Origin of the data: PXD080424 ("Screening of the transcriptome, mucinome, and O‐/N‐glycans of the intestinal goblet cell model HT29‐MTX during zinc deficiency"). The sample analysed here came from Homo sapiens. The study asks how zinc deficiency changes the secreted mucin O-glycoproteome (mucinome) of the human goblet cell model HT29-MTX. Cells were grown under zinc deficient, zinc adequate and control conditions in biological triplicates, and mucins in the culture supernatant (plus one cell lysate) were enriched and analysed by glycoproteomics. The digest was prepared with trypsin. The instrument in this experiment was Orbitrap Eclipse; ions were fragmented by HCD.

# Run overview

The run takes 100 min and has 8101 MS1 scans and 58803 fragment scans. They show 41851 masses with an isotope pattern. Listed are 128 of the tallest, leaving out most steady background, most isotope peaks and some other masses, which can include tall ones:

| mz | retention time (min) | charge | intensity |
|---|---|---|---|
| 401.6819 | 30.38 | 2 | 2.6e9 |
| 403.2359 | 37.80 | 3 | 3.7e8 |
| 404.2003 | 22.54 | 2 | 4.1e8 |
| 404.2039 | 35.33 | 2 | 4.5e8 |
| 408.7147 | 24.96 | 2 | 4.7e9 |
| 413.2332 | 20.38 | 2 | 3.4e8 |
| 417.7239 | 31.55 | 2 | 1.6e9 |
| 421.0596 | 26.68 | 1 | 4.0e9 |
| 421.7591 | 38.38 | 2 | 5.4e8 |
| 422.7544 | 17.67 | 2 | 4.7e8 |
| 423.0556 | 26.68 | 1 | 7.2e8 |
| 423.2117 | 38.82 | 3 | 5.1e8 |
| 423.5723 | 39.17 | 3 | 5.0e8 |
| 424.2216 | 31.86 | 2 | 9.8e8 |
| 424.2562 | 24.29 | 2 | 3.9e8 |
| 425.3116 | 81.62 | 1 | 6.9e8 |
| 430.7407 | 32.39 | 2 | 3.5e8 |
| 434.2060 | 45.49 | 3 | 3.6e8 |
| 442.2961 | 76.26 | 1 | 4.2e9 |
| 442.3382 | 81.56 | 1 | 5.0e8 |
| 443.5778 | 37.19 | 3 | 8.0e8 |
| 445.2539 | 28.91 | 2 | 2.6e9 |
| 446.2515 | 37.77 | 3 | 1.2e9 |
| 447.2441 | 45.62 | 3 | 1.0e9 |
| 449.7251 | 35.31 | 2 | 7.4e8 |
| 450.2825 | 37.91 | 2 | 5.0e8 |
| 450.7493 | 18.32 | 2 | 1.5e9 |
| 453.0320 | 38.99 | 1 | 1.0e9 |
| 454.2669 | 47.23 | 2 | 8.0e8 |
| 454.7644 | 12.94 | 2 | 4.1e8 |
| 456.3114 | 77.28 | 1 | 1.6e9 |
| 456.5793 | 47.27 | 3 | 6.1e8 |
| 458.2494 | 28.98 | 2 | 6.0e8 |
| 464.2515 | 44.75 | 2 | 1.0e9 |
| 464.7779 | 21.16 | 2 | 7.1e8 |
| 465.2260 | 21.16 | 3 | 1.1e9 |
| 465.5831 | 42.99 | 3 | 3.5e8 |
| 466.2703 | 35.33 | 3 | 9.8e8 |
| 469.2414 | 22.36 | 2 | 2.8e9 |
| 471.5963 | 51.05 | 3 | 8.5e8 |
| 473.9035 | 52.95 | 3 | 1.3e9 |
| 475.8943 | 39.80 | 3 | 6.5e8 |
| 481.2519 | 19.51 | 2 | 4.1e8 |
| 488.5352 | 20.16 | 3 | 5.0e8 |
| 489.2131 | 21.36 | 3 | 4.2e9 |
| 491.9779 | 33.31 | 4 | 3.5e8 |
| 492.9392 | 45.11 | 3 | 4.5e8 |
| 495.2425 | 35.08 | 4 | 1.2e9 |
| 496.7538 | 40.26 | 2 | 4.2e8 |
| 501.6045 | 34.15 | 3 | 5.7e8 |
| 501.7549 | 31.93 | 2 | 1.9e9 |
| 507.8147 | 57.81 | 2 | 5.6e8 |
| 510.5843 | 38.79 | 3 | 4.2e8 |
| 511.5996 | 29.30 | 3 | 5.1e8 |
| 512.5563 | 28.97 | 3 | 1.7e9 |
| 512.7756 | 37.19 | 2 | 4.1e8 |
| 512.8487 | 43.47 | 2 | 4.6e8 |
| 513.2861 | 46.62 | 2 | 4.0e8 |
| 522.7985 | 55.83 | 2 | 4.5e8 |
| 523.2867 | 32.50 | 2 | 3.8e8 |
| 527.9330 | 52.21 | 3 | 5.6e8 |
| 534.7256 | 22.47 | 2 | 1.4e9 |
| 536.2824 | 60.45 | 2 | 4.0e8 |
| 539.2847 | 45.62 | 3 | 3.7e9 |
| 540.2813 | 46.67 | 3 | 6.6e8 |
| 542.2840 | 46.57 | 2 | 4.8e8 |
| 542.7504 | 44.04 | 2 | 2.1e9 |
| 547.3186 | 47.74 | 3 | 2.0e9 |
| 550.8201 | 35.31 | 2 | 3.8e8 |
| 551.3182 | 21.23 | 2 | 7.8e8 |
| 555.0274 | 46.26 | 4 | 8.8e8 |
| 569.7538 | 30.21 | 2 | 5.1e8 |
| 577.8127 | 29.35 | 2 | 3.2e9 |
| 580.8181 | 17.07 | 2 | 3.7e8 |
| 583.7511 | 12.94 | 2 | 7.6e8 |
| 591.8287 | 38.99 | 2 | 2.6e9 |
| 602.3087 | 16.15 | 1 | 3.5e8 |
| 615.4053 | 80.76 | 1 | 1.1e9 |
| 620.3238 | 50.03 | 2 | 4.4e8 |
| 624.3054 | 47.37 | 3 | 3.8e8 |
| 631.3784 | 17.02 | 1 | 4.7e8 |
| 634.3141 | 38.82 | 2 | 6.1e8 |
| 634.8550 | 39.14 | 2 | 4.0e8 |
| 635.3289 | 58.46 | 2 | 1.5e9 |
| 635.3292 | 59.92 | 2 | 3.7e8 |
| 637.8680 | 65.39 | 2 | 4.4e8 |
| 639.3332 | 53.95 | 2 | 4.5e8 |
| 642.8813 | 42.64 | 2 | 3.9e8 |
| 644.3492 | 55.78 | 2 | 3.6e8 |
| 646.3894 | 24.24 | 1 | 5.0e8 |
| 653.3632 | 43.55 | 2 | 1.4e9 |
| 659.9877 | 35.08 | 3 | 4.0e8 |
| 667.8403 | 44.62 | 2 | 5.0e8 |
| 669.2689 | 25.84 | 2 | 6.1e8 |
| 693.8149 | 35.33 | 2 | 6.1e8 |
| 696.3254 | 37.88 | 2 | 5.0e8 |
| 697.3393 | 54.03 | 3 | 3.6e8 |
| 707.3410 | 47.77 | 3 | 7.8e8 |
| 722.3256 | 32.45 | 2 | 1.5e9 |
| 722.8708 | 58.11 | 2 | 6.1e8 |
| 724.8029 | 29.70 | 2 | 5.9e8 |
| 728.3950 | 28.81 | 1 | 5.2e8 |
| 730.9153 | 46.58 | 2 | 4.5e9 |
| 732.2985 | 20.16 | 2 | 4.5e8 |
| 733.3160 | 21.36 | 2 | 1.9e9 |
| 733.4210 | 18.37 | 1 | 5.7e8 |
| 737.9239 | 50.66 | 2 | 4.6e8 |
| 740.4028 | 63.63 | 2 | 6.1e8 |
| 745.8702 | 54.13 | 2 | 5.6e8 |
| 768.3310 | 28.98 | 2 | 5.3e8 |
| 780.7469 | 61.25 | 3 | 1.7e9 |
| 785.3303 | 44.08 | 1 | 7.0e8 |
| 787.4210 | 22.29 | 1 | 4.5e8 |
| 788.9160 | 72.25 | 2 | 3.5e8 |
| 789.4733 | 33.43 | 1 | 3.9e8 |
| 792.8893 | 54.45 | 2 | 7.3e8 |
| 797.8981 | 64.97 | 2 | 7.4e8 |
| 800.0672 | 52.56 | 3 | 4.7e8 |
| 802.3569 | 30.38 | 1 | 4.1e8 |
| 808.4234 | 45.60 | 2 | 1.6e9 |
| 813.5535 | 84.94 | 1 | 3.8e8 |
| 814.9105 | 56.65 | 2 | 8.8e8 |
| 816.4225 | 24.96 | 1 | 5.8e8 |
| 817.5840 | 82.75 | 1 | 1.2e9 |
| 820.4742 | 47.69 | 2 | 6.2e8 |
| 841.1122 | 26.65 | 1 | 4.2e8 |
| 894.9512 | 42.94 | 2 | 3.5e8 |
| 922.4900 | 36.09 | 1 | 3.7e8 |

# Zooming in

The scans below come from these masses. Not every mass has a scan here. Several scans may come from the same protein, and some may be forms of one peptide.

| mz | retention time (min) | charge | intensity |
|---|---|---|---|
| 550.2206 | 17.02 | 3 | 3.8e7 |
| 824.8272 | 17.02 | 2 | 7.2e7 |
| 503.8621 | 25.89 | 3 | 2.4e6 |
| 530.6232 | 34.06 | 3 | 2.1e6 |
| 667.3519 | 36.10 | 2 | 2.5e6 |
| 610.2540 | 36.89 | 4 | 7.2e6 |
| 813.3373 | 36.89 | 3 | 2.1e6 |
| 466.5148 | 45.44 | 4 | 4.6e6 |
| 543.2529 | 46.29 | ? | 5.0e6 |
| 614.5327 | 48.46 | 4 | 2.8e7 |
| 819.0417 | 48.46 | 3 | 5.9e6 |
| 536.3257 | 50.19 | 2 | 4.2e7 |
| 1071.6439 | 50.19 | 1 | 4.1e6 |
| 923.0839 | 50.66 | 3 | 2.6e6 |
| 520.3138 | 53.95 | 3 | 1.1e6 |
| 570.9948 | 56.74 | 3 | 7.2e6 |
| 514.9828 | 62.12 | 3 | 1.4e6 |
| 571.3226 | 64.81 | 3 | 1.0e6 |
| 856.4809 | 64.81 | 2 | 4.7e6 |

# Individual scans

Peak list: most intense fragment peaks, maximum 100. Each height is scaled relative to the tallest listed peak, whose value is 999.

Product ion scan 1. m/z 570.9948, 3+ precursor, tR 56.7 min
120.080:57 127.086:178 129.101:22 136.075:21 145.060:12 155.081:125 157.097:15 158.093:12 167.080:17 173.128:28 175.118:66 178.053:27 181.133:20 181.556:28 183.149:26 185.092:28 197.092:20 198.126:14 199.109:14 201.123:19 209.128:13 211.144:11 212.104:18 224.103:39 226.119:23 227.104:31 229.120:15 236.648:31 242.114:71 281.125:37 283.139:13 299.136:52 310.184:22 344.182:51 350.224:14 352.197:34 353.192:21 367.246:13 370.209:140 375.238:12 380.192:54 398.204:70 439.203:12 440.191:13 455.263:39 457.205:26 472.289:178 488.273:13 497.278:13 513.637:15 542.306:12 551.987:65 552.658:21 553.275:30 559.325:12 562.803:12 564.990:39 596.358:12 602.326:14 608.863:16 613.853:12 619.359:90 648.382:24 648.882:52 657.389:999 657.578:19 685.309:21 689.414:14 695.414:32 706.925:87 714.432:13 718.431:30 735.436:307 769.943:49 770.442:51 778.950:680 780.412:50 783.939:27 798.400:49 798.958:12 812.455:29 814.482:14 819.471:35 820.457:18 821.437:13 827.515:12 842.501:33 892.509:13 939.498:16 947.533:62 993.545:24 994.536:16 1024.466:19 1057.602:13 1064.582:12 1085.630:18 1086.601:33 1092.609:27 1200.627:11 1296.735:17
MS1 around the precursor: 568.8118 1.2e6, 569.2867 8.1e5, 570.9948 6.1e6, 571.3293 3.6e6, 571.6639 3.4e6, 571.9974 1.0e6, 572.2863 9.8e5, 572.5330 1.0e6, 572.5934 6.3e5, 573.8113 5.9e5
Suggested sequence: GPSGVPLRGATVFPSLR (0.99)
Protein: Mucin-5AC (MUC5AC, P98088)
Identified fragments:
immonium F 120.080
a2 127.086
internal GV-CO 129.101
internal SG 145.060
b2 155.081
internal GV 157.097
y1-NH3 158.093
internal PS-H2O 167.080
internal TV-CO 173.128
y1 175.118
internal PL-CO 183.149
internal PS 185.092
internal TV 201.123
internal PL 211.144
b3-H2O 224.103
y4^2 236.648
b3 242.114
b4-H2O 281.125
b4 299.136
y5^2 310.184
internal PLR 367.246
a5 370.209
y3 375.238
b5-H2O 380.192
b5 398.204
y4-NH3 455.263
y4 472.289
b11-H2O^2 488.273
b11^2 497.278
y16^3 551.987
prec-H2O^3 564.990
y5-NH3 602.326
y11^2 608.863
y5 619.359
y12-H2O^2 648.382
y12-NH3^2 648.882
y12^2 657.389
y13^2 706.925
y6 718.431
y14^2 735.436
y15-H2O^2 769.943
y15-NH3^2 770.442
y15^2 778.950
y7 819.471
b10 892.509
y9 947.533
b11 993.545
y10-H2O 1085.630
y10-NH3 1086.601
b12 1092.609
y12-NH3 1296.735

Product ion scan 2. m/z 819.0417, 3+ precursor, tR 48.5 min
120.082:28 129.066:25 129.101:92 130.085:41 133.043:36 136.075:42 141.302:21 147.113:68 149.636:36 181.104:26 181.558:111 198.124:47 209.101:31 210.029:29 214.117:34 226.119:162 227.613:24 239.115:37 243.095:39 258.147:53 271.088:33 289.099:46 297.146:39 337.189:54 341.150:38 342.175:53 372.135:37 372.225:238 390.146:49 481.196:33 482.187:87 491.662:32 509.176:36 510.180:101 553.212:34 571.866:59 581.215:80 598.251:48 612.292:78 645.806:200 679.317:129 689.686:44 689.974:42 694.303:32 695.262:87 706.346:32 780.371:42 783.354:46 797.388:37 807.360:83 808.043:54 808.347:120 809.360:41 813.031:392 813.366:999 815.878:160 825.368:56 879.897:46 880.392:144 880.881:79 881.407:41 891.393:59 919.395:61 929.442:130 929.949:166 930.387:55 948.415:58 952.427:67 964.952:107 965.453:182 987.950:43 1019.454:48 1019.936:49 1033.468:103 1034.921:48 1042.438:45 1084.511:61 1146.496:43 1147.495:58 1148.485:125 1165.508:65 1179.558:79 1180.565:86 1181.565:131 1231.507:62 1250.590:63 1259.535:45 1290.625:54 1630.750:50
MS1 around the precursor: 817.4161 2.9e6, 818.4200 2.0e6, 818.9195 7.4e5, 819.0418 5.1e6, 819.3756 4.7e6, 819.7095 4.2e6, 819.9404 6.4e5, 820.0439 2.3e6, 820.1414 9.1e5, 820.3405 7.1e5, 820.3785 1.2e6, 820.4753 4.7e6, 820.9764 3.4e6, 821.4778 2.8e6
Suggested sequence: QC(cam)THAGGLPQDWRGPDFC(cam)PQK (0.99)
Protein: Mucin-5AC (MUC5AC, P98088)
Identified fragments:
immonium F 120.082
internal AG 129.066
y1-H2O 129.101
y1-NH3 130.085
immonium C(cam) 133.043
y1 147.113
internal PQ-CO 198.124
internal PQ 226.119
internal TH 239.115
y2-NH3 258.147
b2-H2O 271.088
b2 289.099
b3-H2O 372.135
y3 372.225
b3 390.146
b4-NH3 510.180
b5-NH3 581.215
b5 598.251
y10^2 645.806
y5 679.317
y11-H2O^2 694.303
b7-NH3 695.262
b8-H2O 807.360
b8-NH3 808.347
prec-H2O^3 813.031
prec-NH3^3 813.366
y13^2 815.878
b8 825.368
b16-H2O^2 879.897
b16-NH3^2 880.392
y7 891.393
y16^2 929.442
y16^2 13C 929.949
y8 948.415
y17^2 964.952
y17^2 13C 965.453
y18^2 1033.468
b18^2 1042.438
b20-NH3^2 1146.496
b11-H2O 1147.495
b11-NH3 1148.485
b11 1165.508
y10 1290.625
y13 1630.750

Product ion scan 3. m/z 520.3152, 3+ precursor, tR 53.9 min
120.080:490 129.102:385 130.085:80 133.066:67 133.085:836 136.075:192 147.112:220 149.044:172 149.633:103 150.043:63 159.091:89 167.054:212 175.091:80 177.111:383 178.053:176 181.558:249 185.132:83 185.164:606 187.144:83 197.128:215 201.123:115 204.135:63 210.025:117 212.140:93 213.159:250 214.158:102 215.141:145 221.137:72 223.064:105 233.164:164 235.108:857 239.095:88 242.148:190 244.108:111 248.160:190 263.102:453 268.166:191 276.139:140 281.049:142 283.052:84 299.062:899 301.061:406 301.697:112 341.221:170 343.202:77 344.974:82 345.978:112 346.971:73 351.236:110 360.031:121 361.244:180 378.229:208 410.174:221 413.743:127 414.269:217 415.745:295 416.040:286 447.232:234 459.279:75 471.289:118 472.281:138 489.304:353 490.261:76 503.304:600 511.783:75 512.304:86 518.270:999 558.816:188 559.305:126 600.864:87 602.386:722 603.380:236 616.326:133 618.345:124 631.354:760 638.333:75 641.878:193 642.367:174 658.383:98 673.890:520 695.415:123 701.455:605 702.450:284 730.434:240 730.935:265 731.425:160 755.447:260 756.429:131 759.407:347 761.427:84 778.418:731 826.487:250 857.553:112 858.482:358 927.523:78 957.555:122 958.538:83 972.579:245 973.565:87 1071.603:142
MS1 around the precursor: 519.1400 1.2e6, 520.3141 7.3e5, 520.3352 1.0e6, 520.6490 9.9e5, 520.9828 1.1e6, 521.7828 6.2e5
Suggested sequence: VLM(ox)KVDGVVIQLTK (0.99)
Protein: Mucin-5AC (MUC5AC, P98088)
Identified fragments:
y1-H2O 129.102
y1-NH3 130.085
y1 147.112
a2 185.164
b2 213.159
y2 248.160
y5^2 301.697
internal VIQ 341.221
y6^2 351.236
y3 361.244
y4-H2O 471.289
y4-NH3 472.281
y4 489.304
y5 602.386
y12^2 673.890
y6 701.455
y13^2 730.434
y13^2 13C 730.935
b7 759.407
y8 857.553
b8 858.482
b9 957.555
y9 972.579

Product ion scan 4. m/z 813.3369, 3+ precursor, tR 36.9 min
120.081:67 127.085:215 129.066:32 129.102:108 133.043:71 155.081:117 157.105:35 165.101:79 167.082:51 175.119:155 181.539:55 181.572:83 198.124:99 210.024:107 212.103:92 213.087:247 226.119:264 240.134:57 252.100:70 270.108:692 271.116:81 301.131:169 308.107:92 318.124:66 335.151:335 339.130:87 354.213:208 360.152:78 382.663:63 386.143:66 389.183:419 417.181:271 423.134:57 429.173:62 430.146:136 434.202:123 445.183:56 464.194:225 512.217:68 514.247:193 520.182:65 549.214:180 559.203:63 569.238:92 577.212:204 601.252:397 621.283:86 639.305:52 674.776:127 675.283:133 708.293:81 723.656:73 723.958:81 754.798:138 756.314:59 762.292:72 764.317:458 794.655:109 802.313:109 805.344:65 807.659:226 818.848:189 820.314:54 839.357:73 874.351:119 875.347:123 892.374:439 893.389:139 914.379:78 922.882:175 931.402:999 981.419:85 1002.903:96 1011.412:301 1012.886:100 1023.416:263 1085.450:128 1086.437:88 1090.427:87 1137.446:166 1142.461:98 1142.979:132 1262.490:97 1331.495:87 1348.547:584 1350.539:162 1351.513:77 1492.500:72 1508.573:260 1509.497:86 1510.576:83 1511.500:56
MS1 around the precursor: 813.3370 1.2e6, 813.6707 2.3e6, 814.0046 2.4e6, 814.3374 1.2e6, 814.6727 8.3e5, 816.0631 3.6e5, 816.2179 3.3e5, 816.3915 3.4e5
Suggested sequence: GPDFC(cam)PQKC(cam)PNNMQYHEC(cam)R (0.99)
Protein: Mucin-5AC (MUC5AC, P98088)
Identified fragments:
immonium F 120.081
a2 127.085
immonium C(cam) 133.043
b2 155.081
y1 175.119
internal PQ-CO 198.124
internal PN 212.103
internal PD 213.087
internal PQ 226.119
b3-H2O 252.100
b3 270.108
y4^2 301.131
internal FC(cam) 308.107
y2-NH3 318.124
y2 335.151
internal PQK 354.213
y5^2 382.663
a4 389.183
b4 417.181
internal DFC(cam) 423.134
y3 464.194
y7^2 512.217
internal C(cam)PQK 514.247
a5 549.214
b5-H2O 559.203
y8^2 569.238
b5 577.212
y4 601.252
y10^2 674.776
y10^2 13C 675.283
b12^2 708.293
y11^2 754.798
y5 764.317
b7 802.313
prec-NH3^3 807.659
y12^2 818.848
y6-H2O 874.351
y6-NH3 875.347
y6 892.374
y14-NH3^2 922.882
y14^2 931.402
y15-NH3^2 1002.903
y15^2 1011.412
y7 1023.416
b9 1090.427
y8 1137.446
y17^2 1142.461
y10 1348.547
y11 1508.573

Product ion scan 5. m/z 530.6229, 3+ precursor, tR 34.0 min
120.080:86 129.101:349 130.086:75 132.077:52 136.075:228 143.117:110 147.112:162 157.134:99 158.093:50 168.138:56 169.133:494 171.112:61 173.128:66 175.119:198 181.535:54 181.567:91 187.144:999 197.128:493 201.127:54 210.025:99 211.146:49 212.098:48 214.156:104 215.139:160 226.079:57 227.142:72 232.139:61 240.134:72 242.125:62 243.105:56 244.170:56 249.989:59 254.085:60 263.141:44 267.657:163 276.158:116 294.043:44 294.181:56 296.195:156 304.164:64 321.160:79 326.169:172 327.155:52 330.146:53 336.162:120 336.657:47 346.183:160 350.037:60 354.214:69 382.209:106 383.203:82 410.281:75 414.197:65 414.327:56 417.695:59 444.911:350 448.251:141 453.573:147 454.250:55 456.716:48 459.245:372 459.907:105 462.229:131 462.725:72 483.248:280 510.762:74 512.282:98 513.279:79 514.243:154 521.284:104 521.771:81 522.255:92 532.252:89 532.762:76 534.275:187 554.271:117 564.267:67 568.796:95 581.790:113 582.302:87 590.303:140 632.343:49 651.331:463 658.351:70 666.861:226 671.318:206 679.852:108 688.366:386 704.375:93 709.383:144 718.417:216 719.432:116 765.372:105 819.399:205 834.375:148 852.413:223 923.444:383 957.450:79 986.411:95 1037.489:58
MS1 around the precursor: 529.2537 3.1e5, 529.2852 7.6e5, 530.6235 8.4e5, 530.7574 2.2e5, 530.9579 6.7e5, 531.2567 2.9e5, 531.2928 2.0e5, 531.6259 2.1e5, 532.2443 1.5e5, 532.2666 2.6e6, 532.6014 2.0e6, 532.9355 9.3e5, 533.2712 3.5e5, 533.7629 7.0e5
Suggested sequence: TIPVVR(cit)ASNPAHNGR (0.90)
Protein: Mucin-5AC (MUC5AC, P98088)
Identified fragments:
y1-NH3 158.093
y1 175.119
a2 187.144
b2-H2O 197.128
b2 215.139
y2 232.139
y4^2 242.125
b3-H2O 294.181
internal PVV 296.195
y6^2 326.169
y3 346.183
y8-H2O^2 417.695
y13^3 459.245
y9^2 462.229
y4 483.248
y10-NH3^2 532.252
y5 554.271
y11-NH3^2 581.790
y11^2 590.303
y6 651.331
b13^2 679.852
y13^2 688.366
y7 765.372
y8 852.413
y9 923.444

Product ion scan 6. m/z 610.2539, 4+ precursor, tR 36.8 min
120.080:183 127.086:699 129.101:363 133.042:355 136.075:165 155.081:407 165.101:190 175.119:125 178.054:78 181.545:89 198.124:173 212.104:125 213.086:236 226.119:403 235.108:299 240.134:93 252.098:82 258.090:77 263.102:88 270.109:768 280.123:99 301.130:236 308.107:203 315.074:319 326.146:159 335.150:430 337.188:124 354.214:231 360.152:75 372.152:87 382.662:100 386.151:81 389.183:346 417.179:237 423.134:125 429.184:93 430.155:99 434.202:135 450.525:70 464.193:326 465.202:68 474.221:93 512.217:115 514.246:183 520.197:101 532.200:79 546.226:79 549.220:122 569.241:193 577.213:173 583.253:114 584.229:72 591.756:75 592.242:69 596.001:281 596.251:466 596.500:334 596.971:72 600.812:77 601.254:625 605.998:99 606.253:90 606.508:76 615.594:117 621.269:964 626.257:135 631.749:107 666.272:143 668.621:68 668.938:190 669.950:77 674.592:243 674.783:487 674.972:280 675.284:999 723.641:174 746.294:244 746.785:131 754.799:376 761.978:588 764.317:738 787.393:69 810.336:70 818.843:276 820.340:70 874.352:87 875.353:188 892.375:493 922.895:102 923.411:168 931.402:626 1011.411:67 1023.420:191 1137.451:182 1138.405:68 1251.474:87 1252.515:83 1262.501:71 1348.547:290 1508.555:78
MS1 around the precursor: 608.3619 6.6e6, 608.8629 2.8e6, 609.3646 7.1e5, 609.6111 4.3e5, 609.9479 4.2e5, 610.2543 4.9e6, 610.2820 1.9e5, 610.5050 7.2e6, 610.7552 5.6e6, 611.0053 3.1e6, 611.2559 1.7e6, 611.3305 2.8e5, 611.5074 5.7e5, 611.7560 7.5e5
The same neutral mass as scan 4, at another charge and at about the same time. Recurring here: that scan's y8, y8^2, y10, y10^2, y11^2, y12^2, y14^2 and y15^2.
Suggested sequence: GPDFC(cam)PQKC(cam)PNNMQYHEC(cam)R (0.99)
Protein: Mucin-5AC (MUC5AC, P98088)
Identified fragments:
immonium F 120.080
a2 127.086
immonium C(cam) 133.042
immonium Y 136.075
b2 155.081
y1 175.119
internal PQ-CO 198.124
internal PN 212.104
internal PD 213.086
internal PQ 226.119
internal DF-CO 235.108
b3-H2O 252.098
internal C(cam)P 258.090
internal DF 263.102
b3 270.109
y4^2 301.130
internal FC(cam) 308.107
internal PNN 326.146
y2 335.150
internal PQK 354.214
y5^2 382.662
internal C(cam)PQ 386.151
a4 389.183
b4 417.179
internal DFC(cam) 423.134
y3 464.193
y7^2 512.217
internal C(cam)PQK 514.246
y12^3 546.226
y8^2 569.241
b5 577.213
y4-NH3 584.229
y18^4 596.001
y18^4 13C 596.251
y18^4 13C2 596.500
y4 601.254
prec-NH3^4 605.998
prec-NH3^4 13C 606.253
prec-NH3^4 13C2 606.508
y14^3 621.269
y9^2 626.257
y10-NH3^2 666.272
y10^2 674.783
y16^3 723.641
y5-H2O 746.294
y11^2 754.799
y17^3 761.978
y5 764.317
y12-NH3^2 810.336
y12^2 818.843
y6-H2O 874.352
y6-NH3 875.353
y6 892.375
y14-NH3^2 922.895
y14^2 931.402
y15^2 1011.411
y7 1023.420
y8 1137.451
y10 1348.547

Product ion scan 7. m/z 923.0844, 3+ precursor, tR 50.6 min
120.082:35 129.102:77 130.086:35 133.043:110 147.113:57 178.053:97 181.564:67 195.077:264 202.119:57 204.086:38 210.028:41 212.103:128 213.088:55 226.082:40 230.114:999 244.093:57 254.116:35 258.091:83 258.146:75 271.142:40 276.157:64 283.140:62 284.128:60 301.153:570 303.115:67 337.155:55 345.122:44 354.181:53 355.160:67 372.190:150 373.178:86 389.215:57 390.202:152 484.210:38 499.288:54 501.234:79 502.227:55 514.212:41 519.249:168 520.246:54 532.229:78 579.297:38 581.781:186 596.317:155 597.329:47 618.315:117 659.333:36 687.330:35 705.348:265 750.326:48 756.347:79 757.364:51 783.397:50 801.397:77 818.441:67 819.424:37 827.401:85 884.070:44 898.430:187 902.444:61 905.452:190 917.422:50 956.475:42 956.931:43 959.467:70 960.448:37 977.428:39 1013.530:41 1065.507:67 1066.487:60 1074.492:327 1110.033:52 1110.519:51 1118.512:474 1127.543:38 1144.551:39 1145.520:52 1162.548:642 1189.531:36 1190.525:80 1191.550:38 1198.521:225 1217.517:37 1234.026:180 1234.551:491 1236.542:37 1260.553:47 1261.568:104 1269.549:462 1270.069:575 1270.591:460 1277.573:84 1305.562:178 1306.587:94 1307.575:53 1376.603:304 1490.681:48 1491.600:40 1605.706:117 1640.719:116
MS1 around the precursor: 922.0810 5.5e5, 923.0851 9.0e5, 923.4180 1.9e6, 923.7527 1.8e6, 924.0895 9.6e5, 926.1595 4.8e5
Suggested sequence: TQAAC(cam)PNIRN(deam)SFEDPC(cam)SLSVENEK (0.65) or TQAAC(cam)PN(deam)IRNSFEDPC(cam)SLSVENEK (0.30)
These differ only in where the modification sits.
Protein: Mucin-5AC (MUC5AC, P98088)
Identified fragments for the leading candidate:
immonium F 120.082
y1-H2O 129.102
y1-NH3 130.086
immonium C(cam) 133.043
y1 147.113
a2 202.119
b2-H2O 212.103
b2-NH3 213.088
internal EN-H2O 226.082
b2 230.114
internal EN 244.093
internal C(cam)P 258.091
y2-H2O 258.146
internal QAA 271.142
y2 276.157
b3-H2O 283.140
b3-NH3 284.128
b3 301.153
internal AAC(cam) 303.115
internal PC(cam)S 345.122
b4-H2O 354.181
b4-NH3 355.160
b4 372.190
y3-NH3 373.178
y3 390.202
y4-H2O 501.234
y4-NH3 502.227
b5-H2O 514.212
y4 519.249
b5 532.229
y10^2 581.781
internal PNIRN(deam) 596.317
y5 618.315
y6-H2O 687.330
y6 705.348
y7-NH3 801.397
y7 818.441
y8 905.452
prec-NH3^3 917.422
y9 1065.507
b19-H2O^2 1066.487
b10-NH3 1110.519
y19^2 1118.512
b10 1127.543
y10-H2O 1144.551
y10-NH3 1145.520
y10 1162.548
b21^2 1189.531
y20^2 1198.521
y11-NH3 1260.553
y22^2 1269.549
y11 1277.573
b13 1490.681
b14 1605.706
y14 1640.719

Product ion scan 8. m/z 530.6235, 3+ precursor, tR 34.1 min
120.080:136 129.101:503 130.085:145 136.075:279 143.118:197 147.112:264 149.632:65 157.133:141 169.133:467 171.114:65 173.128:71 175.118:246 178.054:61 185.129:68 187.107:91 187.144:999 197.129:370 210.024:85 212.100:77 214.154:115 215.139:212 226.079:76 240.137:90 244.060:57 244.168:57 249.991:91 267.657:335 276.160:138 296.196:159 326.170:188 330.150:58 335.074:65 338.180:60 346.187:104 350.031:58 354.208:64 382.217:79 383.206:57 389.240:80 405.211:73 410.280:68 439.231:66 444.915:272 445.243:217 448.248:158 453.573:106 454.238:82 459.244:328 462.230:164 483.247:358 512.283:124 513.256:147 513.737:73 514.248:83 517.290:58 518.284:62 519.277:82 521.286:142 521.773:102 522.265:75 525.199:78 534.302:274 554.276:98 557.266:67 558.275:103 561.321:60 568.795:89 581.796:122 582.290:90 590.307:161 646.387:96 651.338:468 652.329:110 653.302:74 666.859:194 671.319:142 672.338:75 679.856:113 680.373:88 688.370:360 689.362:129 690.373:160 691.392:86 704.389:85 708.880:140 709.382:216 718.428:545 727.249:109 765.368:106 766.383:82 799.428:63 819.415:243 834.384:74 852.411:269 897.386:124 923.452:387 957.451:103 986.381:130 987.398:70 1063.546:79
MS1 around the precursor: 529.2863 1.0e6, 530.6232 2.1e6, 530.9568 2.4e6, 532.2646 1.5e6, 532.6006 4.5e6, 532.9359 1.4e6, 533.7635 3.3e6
The same precursor as scan 5 and at about the same time. The peaks in common include scan 5's y6^2, y7, y8, y9, y9^2, y11^2, y13^2 and y13^3.
Suggested sequence: TIPVVR(cit)ASNPAHNGR (0.90)
Protein: Mucin-5AC (MUC5AC, P98088)
Identified fragments:
y1 175.118
a2 187.144
b2-H2O 197.129
b2 215.139
internal PVV 296.196
y6^2 326.170
y3 346.187
y13^3 459.244
y9^2 462.230
y4 483.247
y5 554.276
y11-NH3^2 581.796
y11^2 590.307
y6 651.338
b13^2 679.856
y13^2 688.370
y7 765.368
y8-H2O 834.384
y8 852.411
y9 923.452

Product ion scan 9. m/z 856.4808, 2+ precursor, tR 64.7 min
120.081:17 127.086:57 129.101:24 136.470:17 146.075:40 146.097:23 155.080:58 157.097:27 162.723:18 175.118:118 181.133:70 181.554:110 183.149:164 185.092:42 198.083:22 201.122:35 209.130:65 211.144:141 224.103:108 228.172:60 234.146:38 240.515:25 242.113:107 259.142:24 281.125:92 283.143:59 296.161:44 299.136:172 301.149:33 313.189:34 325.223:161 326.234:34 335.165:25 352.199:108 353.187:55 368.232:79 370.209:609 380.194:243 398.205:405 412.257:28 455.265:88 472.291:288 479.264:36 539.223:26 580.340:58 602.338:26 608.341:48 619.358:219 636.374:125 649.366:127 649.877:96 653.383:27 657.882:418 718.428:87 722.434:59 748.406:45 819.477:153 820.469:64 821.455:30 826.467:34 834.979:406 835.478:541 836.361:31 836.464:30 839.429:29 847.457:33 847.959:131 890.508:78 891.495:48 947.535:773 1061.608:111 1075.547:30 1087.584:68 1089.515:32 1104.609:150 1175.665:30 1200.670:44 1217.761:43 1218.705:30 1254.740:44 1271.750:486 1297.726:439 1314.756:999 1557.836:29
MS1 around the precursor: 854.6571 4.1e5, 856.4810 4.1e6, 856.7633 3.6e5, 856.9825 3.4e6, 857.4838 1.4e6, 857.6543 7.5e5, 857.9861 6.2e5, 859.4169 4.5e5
Suggested sequence: GPSGVPLRGATVFPSLR as its M+1 isotope (0.90)
Protein: Mucin-5AC (MUC5AC, P98088)
Identified fragments:
immonium F 120.081
a2 127.086
b2 155.080
y1 175.118
b3-H2O 224.103
b3 242.113
b4-H2O 281.125
b4 299.136
a5 370.209
b5-H2O 380.194
b5 398.205
y4-NH3 455.265
y4 472.291
y5-NH3 602.338
b7 608.341
y5 619.358
y6 718.428
y7 819.477
b9 821.455
y8 890.508
y9 947.535

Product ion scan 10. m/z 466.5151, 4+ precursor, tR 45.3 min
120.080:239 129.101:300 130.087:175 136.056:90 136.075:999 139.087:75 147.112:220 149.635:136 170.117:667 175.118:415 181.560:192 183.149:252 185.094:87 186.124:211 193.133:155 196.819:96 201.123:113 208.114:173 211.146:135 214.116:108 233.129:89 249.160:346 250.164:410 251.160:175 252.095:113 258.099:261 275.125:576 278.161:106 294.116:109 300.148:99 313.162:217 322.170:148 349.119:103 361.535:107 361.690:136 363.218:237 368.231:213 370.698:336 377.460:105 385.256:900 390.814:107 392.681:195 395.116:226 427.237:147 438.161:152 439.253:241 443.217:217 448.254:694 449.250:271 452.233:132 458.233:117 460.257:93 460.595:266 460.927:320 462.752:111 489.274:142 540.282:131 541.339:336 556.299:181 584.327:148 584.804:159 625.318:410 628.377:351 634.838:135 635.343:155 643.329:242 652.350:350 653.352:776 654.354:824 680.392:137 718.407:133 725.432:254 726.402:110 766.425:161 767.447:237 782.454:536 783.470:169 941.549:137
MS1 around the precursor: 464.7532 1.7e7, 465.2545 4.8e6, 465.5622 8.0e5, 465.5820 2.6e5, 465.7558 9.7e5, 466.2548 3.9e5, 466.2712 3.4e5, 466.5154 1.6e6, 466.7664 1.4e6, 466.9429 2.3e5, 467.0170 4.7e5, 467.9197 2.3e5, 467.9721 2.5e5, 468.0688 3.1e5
Suggested sequence: HHPALSPIARGPSGVPLR as its M+1 isotope (0.90)
Protein: Mucin-5AC (MUC5AC, P98088)
Identified fragments:
y1 175.118
y3^2 193.133
b2 275.125
b6-H2O^2 313.162
b6^2 322.170
b7-H2O^2 361.690
y7^2 363.218
y3-NH3 368.231
b7^2 370.698
y3 385.256
b8^2 427.237
b4 443.217
b14^3 460.257
b14^3 13C 460.595
b14^3 13C2 460.927
b9^2 462.752
y5 541.339
b5 556.299
b6-H2O 625.318
y6 628.377
b6 643.329
b13-H2O^2 652.350
y7 725.432
y8 782.454

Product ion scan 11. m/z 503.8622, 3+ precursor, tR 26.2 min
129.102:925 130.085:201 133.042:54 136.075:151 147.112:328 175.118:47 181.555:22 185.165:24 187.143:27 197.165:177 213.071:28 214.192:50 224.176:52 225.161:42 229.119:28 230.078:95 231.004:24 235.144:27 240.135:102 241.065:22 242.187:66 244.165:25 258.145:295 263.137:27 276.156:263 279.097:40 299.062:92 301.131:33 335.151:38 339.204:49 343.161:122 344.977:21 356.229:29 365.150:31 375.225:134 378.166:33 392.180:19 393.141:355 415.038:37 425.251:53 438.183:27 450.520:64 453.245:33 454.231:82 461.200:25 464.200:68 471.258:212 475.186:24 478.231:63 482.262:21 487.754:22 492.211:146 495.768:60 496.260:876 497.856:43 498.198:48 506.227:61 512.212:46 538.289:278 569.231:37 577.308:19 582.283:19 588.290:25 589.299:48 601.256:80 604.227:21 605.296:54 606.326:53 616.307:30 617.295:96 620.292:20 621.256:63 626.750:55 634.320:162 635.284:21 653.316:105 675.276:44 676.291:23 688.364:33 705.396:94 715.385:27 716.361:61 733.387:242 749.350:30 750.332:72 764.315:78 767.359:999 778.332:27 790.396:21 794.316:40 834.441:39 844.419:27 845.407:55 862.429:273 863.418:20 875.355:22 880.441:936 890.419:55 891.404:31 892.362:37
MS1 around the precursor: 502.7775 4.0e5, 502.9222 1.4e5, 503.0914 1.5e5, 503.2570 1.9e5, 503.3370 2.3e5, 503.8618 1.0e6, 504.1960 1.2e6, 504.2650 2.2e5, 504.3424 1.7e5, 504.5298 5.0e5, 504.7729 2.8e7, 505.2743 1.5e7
Compared with scan 6, this peptide measures about 928.42 Da lighter. Recurring here: scan 6's y2, y3, y4, y4^2, y5, y6, y7^2 and y8^2.
Suggested sequence: C(cam)PN(deam)NMQYHEC(cam)R (0.75) or C(cam)PNN(deam)MQYHEC(cam)R (0.15)
These differ only in where the modification sits.
Protein: Mucin-5AC (MUC5AC, P98088)
Identified fragments for the leading candidate:
a1 133.042
immonium Y 136.075
y1 175.118
y4^2 301.131
y2 335.151
y6-NH3^2 438.183
y10^3 450.520
y3 464.200
prec-H2O^3 497.856
y7^2 512.212
y8^2 569.231
y4 601.256
y9^2 626.750
y10^2 675.276
y5 764.315
y6-NH3 875.355
y6 892.362

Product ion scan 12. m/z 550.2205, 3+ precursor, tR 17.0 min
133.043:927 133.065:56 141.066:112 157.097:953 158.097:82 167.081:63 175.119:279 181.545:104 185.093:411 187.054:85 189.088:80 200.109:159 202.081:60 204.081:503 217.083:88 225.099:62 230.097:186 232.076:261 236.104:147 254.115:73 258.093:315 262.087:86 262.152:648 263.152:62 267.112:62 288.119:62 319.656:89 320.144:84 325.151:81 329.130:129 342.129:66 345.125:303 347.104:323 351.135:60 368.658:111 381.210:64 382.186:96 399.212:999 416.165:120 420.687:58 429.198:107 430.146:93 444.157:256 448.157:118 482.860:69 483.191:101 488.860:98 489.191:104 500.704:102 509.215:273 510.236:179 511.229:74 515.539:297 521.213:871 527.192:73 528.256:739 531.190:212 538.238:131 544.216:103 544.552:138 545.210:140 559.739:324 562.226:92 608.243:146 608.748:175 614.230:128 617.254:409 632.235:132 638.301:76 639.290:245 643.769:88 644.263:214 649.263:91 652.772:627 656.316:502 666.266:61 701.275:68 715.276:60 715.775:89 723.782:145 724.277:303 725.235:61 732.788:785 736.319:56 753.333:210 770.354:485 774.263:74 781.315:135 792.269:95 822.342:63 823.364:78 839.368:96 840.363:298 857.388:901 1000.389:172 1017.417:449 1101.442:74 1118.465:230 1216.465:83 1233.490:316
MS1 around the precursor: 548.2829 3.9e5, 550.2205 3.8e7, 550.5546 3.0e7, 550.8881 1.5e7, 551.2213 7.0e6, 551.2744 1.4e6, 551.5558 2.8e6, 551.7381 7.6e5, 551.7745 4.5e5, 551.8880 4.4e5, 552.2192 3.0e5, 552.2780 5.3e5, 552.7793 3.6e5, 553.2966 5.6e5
Suggested sequence: SPC(cam)ADTC(cam)SNQEHSR (0.99)
Protein: Mucin-5AC (MUC5AC, P98088)
Identified fragments:
immonium C(cam) 133.043
a2 157.097
b2-H2O 167.081
y1 175.119
b2 185.093
internal DT-CO 189.088
y3^2 200.109
internal SN 202.081
internal C(cam)A-CO 204.081
internal DT 217.083
internal HS 225.099
internal PC(cam)-CO 230.097
internal C(cam)A 232.076
internal PC(cam) 258.093
internal TC(cam) 262.087
y2 262.152
internal EH 267.112
internal ADT 288.119
y5-H2O^2 319.656
y5-NH3^2 320.144
internal PC(cam)A 329.130
b3 345.125
internal C(cam)AD 347.104
y3-NH3 382.186
y3 399.212
b4 416.165
y7-NH3^2 420.687
y7^2 429.198
internal PC(cam)AD 444.157
y12^3 488.860
y12^3 13C 489.191
y8-NH3^2 500.704
y8^2 509.215
y4-NH3 511.229
y13^3 521.213
y4 528.256
b5 531.190
prec-H2O^3 544.216
prec-NH3^3 544.552
y9^2 559.739
y10-H2O^2 608.243
y10-H2O^2 13C 608.748
b6-H2O 614.230
y10^2 617.254
b6 632.235
y5-H2O 638.301
y5-NH3 639.290
y11-H2O^2 643.769
y11-NH3^2 644.263
y11^2 652.772
y5 656.316
y12-H2O^2 723.782
y12-NH3^2 724.277
y12^2 732.788
y6-NH3 753.333
y6 770.354
b7-H2O 774.263
y13^2 781.315
b7 792.269
y7-NH3 840.363
y7 857.388
y8-NH3 1000.389
y8 1017.417
y9-NH3 1101.442
y9 1118.465
y10-NH3 1216.465
y10 1233.490

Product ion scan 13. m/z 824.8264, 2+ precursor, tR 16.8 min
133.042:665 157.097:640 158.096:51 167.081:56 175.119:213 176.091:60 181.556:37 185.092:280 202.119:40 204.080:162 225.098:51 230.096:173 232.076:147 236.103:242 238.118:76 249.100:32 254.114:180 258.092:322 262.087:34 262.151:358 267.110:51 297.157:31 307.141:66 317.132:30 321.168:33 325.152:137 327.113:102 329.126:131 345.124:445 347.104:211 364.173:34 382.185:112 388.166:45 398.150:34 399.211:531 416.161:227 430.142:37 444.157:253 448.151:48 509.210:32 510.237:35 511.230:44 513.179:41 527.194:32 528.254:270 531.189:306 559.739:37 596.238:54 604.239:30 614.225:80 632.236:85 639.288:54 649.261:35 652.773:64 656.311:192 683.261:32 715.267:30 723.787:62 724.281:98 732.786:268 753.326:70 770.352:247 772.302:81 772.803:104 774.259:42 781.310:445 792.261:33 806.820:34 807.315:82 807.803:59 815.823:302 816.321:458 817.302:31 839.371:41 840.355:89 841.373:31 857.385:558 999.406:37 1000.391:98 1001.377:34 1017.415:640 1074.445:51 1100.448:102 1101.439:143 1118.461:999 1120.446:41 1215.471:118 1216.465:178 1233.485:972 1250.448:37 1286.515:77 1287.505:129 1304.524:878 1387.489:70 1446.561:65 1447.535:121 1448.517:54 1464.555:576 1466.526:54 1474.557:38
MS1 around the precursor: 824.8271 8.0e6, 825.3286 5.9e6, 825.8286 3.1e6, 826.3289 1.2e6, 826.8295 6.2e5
Same neutral mass as scan 12, in a different charge state and at about the same time. Shared peaks include that scan's y8, y8^2, y9, y9^2, y10, y11^2, y12^2 and y13^2.
Suggested sequence: SPC(cam)ADTC(cam)SNQEHSR (0.99)
Protein: Mucin-5AC (MUC5AC, P98088)
Identified fragments:
immonium C(cam) 133.042
a2 157.097
b2-H2O 167.081
y1 175.119
b2 185.092
internal C(cam)A-CO 204.080
internal HS 225.098
internal PC(cam)-CO 230.096
internal C(cam)A 232.076
internal EH-H2O 249.100
internal PC(cam) 258.092
internal TC(cam) 262.087
y2 262.151
internal EH 267.110
a3 317.132
b3-H2O 327.113
internal PC(cam)A 329.126
b3 345.124
internal C(cam)AD 347.104
y3-NH3 382.185
a4 388.166
b4-H2O 398.150
y3 399.211
b4 416.161
internal PC(cam)AD 444.157
internal C(cam)ADT 448.151
y8^2 509.210
y4-H2O 510.237
y4-NH3 511.230
b5-H2O 513.179
y4 528.254
b5 531.189
y9^2 559.739
a6 604.239
b6-H2O 614.225
b6 632.236
y5-NH3 639.288
y11^2 652.773
y5 656.311
y12-H2O^2 723.787
y12-NH3^2 724.281
y12^2 732.786
y6-NH3 753.326
y6 770.352
y13-H2O^2 772.302
y13-NH3^2 772.803
b7-H2O 774.259
y13^2 781.310
b7 792.261
prec-H2O^2 815.823
prec-NH3^2 816.321
y7-H2O 839.371
y7-NH3 840.355
y7 857.385
y8-H2O 999.406
y8-NH3 1000.391
y8 1017.415
y9-H2O 1100.448
y9-NH3 1101.439
y9 1118.461
y10-H2O 1215.471
y10-NH3 1216.465
y10 1233.485
b11 1250.448
y11-H2O 1286.515
y11-NH3 1287.505
y11 1304.524
b12 1387.489
y12-H2O 1446.561
y12-NH3 1447.535
y12 1464.555
b13 1474.557

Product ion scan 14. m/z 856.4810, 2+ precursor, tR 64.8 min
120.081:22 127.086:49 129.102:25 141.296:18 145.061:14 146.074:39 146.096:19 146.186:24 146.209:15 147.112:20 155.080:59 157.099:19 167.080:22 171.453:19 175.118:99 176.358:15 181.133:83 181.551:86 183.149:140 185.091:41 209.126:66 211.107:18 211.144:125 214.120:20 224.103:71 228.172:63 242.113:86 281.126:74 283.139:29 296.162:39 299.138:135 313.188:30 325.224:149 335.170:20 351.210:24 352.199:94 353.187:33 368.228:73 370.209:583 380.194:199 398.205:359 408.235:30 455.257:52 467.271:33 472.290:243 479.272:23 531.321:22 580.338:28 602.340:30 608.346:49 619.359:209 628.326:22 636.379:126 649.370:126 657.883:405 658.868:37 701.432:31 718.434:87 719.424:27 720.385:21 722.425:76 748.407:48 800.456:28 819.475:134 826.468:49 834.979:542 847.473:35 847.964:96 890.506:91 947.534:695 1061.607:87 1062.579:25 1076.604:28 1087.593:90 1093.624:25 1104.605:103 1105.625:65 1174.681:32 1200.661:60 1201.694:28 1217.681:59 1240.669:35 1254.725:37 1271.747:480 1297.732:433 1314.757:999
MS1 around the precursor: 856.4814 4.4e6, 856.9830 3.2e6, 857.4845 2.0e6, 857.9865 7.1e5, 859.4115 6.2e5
Compared with scan 1, this peptide measures about 0.98 Da heavier. Recurring here: scan 1's b4, b5, y1, y4, y5, y6, y7 and y9. Shifted by that mass, divided by the ion's charge: that scan's y12^2 to 657.883.
Suggested sequence: GPSGVPLR(cit)GATVFPSLR (0.90)
Protein: Mucin-5AC (MUC5AC, P98088)
Identified fragments:
immonium F 120.081
a2 127.086
internal GV-CO 129.102
internal SG 145.061
b2 155.080
internal GV 157.099
y1 175.118
internal PL-CO 183.149
internal PS 185.091
internal PL 211.144
a3 214.120
b3-H2O 224.103
b3 242.113
b4-H2O 281.126
b4 299.138
internal PLR(cit) 368.228
a5 370.209
b5-H2O 380.194
b5 398.205
y4-NH3 455.257
y4 472.290
y5-NH3 602.340
b7 608.346
y5 619.359
y12-NH3^2 649.370
y12^2 657.883
y6 718.434
b8-NH3 748.407
y7 819.475
prec-H2O^2 847.473
prec-NH3^2 847.964
y8 890.506
y9 947.534
y10-NH3 1087.593
y10 1104.605
y11-NH3 1200.661
y11 1217.681
b13 1240.669
y12-NH3 1297.732
y12 1314.757

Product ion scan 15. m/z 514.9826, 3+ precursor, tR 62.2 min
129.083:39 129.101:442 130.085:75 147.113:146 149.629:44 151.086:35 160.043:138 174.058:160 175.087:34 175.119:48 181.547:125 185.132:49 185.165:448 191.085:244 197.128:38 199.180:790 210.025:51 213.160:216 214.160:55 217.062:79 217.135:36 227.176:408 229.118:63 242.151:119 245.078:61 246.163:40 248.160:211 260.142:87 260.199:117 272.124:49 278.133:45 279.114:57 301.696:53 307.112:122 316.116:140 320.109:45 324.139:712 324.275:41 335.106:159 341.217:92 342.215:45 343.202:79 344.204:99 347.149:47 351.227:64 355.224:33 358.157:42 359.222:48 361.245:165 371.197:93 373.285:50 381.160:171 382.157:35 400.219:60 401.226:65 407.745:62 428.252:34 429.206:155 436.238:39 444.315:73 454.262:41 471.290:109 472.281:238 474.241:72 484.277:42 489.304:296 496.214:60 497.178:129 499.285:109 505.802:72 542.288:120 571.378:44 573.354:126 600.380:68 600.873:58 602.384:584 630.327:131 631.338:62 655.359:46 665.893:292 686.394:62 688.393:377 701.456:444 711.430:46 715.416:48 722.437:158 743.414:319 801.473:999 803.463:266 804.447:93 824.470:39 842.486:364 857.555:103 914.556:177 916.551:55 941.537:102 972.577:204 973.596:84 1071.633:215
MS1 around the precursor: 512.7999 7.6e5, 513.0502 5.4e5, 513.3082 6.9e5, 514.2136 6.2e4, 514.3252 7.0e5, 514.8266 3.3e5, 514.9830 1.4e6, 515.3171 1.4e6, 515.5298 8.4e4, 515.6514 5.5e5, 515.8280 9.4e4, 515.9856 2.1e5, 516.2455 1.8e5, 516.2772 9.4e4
Against scan 3, this peptide measures about 16.00 Da lighter. Shared peaks include scan 3's y3, y4, y5, y5^2, y6, y6^2, y8 and y9. Shifted by that mass, divided by the ion's charge: scan 3's b7 to 743.414, b8 to 842.486, b9 to 941.537, y12^2 to 665.893, y13^2 to 722.437.
Suggested sequence: VLMKVDGVVIQLTK (0.99)
Protein: Mucin-5AC (MUC5AC, P98088)
Identified fragments:
y1-H2O 129.101
y1-NH3 130.085
y1 147.113
a2 185.165
b2 213.160
y2 248.160
internal VDG 272.124
y5^2 301.696
internal VIQ 341.217
b3 344.204
y6^2 351.227
y3 361.245
internal KVDG 400.219
y4-H2O 471.290
y4-NH3 472.281
internal MKVD 474.241
y4 489.304
y11^2 600.380
y5 602.384
y12^2 665.893
b6 686.394
y6 701.456
a7 715.416
y13^2 722.437
b7 743.414
b8-H2O 824.470
b8 842.486
y8 857.555
b9 941.537
y9 972.577
y10 1071.633

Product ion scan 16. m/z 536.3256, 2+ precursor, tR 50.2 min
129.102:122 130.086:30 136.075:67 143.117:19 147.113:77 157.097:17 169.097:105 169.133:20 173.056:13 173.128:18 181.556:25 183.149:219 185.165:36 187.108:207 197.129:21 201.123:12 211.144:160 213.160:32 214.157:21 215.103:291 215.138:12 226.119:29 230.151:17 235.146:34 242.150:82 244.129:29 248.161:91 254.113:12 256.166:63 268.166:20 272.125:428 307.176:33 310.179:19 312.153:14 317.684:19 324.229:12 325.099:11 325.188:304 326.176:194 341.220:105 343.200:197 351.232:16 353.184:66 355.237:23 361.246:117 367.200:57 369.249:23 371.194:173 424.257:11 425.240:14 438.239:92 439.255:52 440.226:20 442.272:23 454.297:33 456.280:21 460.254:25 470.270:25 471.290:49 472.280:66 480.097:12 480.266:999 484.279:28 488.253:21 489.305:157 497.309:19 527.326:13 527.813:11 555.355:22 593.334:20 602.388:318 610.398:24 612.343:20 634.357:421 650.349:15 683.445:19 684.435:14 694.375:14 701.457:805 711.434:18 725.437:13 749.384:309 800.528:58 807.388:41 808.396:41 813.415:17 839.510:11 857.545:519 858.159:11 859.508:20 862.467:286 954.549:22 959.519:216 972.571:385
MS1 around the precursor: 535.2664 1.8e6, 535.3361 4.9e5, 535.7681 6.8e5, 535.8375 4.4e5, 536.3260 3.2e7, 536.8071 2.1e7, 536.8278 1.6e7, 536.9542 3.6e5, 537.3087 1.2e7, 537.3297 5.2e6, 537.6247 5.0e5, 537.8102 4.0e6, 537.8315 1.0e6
Compared with scan 15, this peptide measures about 471.29 Da lighter. The peaks in common include that scan's y2, y3, y4, y5, y6, y6^2, y8 and y9. Shifted by that mass: that scan's b6 to 215.103 (b2 here), b7 to 272.125 (b3 here), b8 to 371.194 (b4 here).
Suggested sequence: VDGVVIQLTK (0.99)
Protein: Mucin-5AC (MUC5AC, P98088)
Identified fragments:
y1-H2O 129.102
y1-NH3 130.086
y1 147.113
internal GV 157.097
internal DG 173.056
internal VI-CO 185.165
a2 187.108
internal LT-H2O 197.129
internal VI 213.160
internal IQ-CO 214.157
b2 215.103
internal LT 215.138
y2-H2O 230.151
internal IQ 242.150
a3 244.129
y2 248.161
b3-H2O 254.113
internal GVV 256.166
b3 272.125
internal VIQ 341.220
a4 343.200
y6^2 351.232
b4-H2O 353.184
internal IQL 355.237
y3 361.246
internal GVVI 369.249
b4 371.194
internal IQLT 456.280
y4-H2O 471.290
y4-NH3 472.280
y4 489.305
prec-H2O^2 527.326
prec-NH3^2 527.813
y5 602.388
y6-H2O 683.445
y6-NH3 684.435
b7-NH3 694.375
y6 701.457
y7 800.528
y8 857.545
y9 972.571

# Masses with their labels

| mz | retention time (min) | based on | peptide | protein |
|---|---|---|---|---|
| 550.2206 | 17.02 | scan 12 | SPC(cam)ADTC(cam)SNQEHSR | MUC5AC |
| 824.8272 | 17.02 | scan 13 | SPC(cam)ADTC(cam)SNQEHSR | MUC5AC |
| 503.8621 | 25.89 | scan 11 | C(cam)PN(deam)NMQYHEC(cam)R (site uncertain) | MUC5AC |
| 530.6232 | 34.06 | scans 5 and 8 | TIPVVR(cit)ASNPAHNGR | MUC5AC |
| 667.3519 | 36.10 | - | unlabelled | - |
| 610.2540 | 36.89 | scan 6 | GPDFC(cam)PQKC(cam)PNNMQYHEC(cam)R | MUC5AC |
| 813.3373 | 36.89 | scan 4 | GPDFC(cam)PQKC(cam)PNNMQYHEC(cam)R | MUC5AC |
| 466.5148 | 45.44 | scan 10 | HHPALSPIARGPSGVPLR as its M+1 isotope | MUC5AC |
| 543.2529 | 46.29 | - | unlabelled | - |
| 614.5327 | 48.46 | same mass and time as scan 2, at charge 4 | QC(cam)THAGGLPQDWRGPDFC(cam)PQK | MUC5AC |
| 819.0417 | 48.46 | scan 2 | QC(cam)THAGGLPQDWRGPDFC(cam)PQK | MUC5AC |
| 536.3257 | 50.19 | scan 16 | VDGVVIQLTK | MUC5AC |
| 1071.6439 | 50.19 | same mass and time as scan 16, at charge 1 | VDGVVIQLTK | MUC5AC |
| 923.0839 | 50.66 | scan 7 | TQAAC(cam)PNIRN(deam)SFEDPC(cam)SLSVENEK (site uncertain) | MUC5AC |
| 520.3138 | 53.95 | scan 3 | VLM(ox)KVDGVVIQLTK | MUC5AC |
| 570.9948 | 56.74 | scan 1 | GPSGVPLRGATVFPSLR | MUC5AC |
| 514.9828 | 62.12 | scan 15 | VLMKVDGVVIQLTK | MUC5AC |
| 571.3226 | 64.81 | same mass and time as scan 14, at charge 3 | GPSGVPLR(cit)GATVFPSLR | MUC5AC |
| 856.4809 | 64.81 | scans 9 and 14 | GPSGVPLR(cit)GATVFPSLR | MUC5AC |

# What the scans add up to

- Scans 1, 2, 3, 4, 5, 6, 7, 8, 9, 10, 11, 12, 13, 14, 15 and 16: 10 peptides of Mucin-5AC (MUC5AC, P98088). These scans cover residues 38-79, 136-149, 317-362 and 602-625 of its 5654 residues.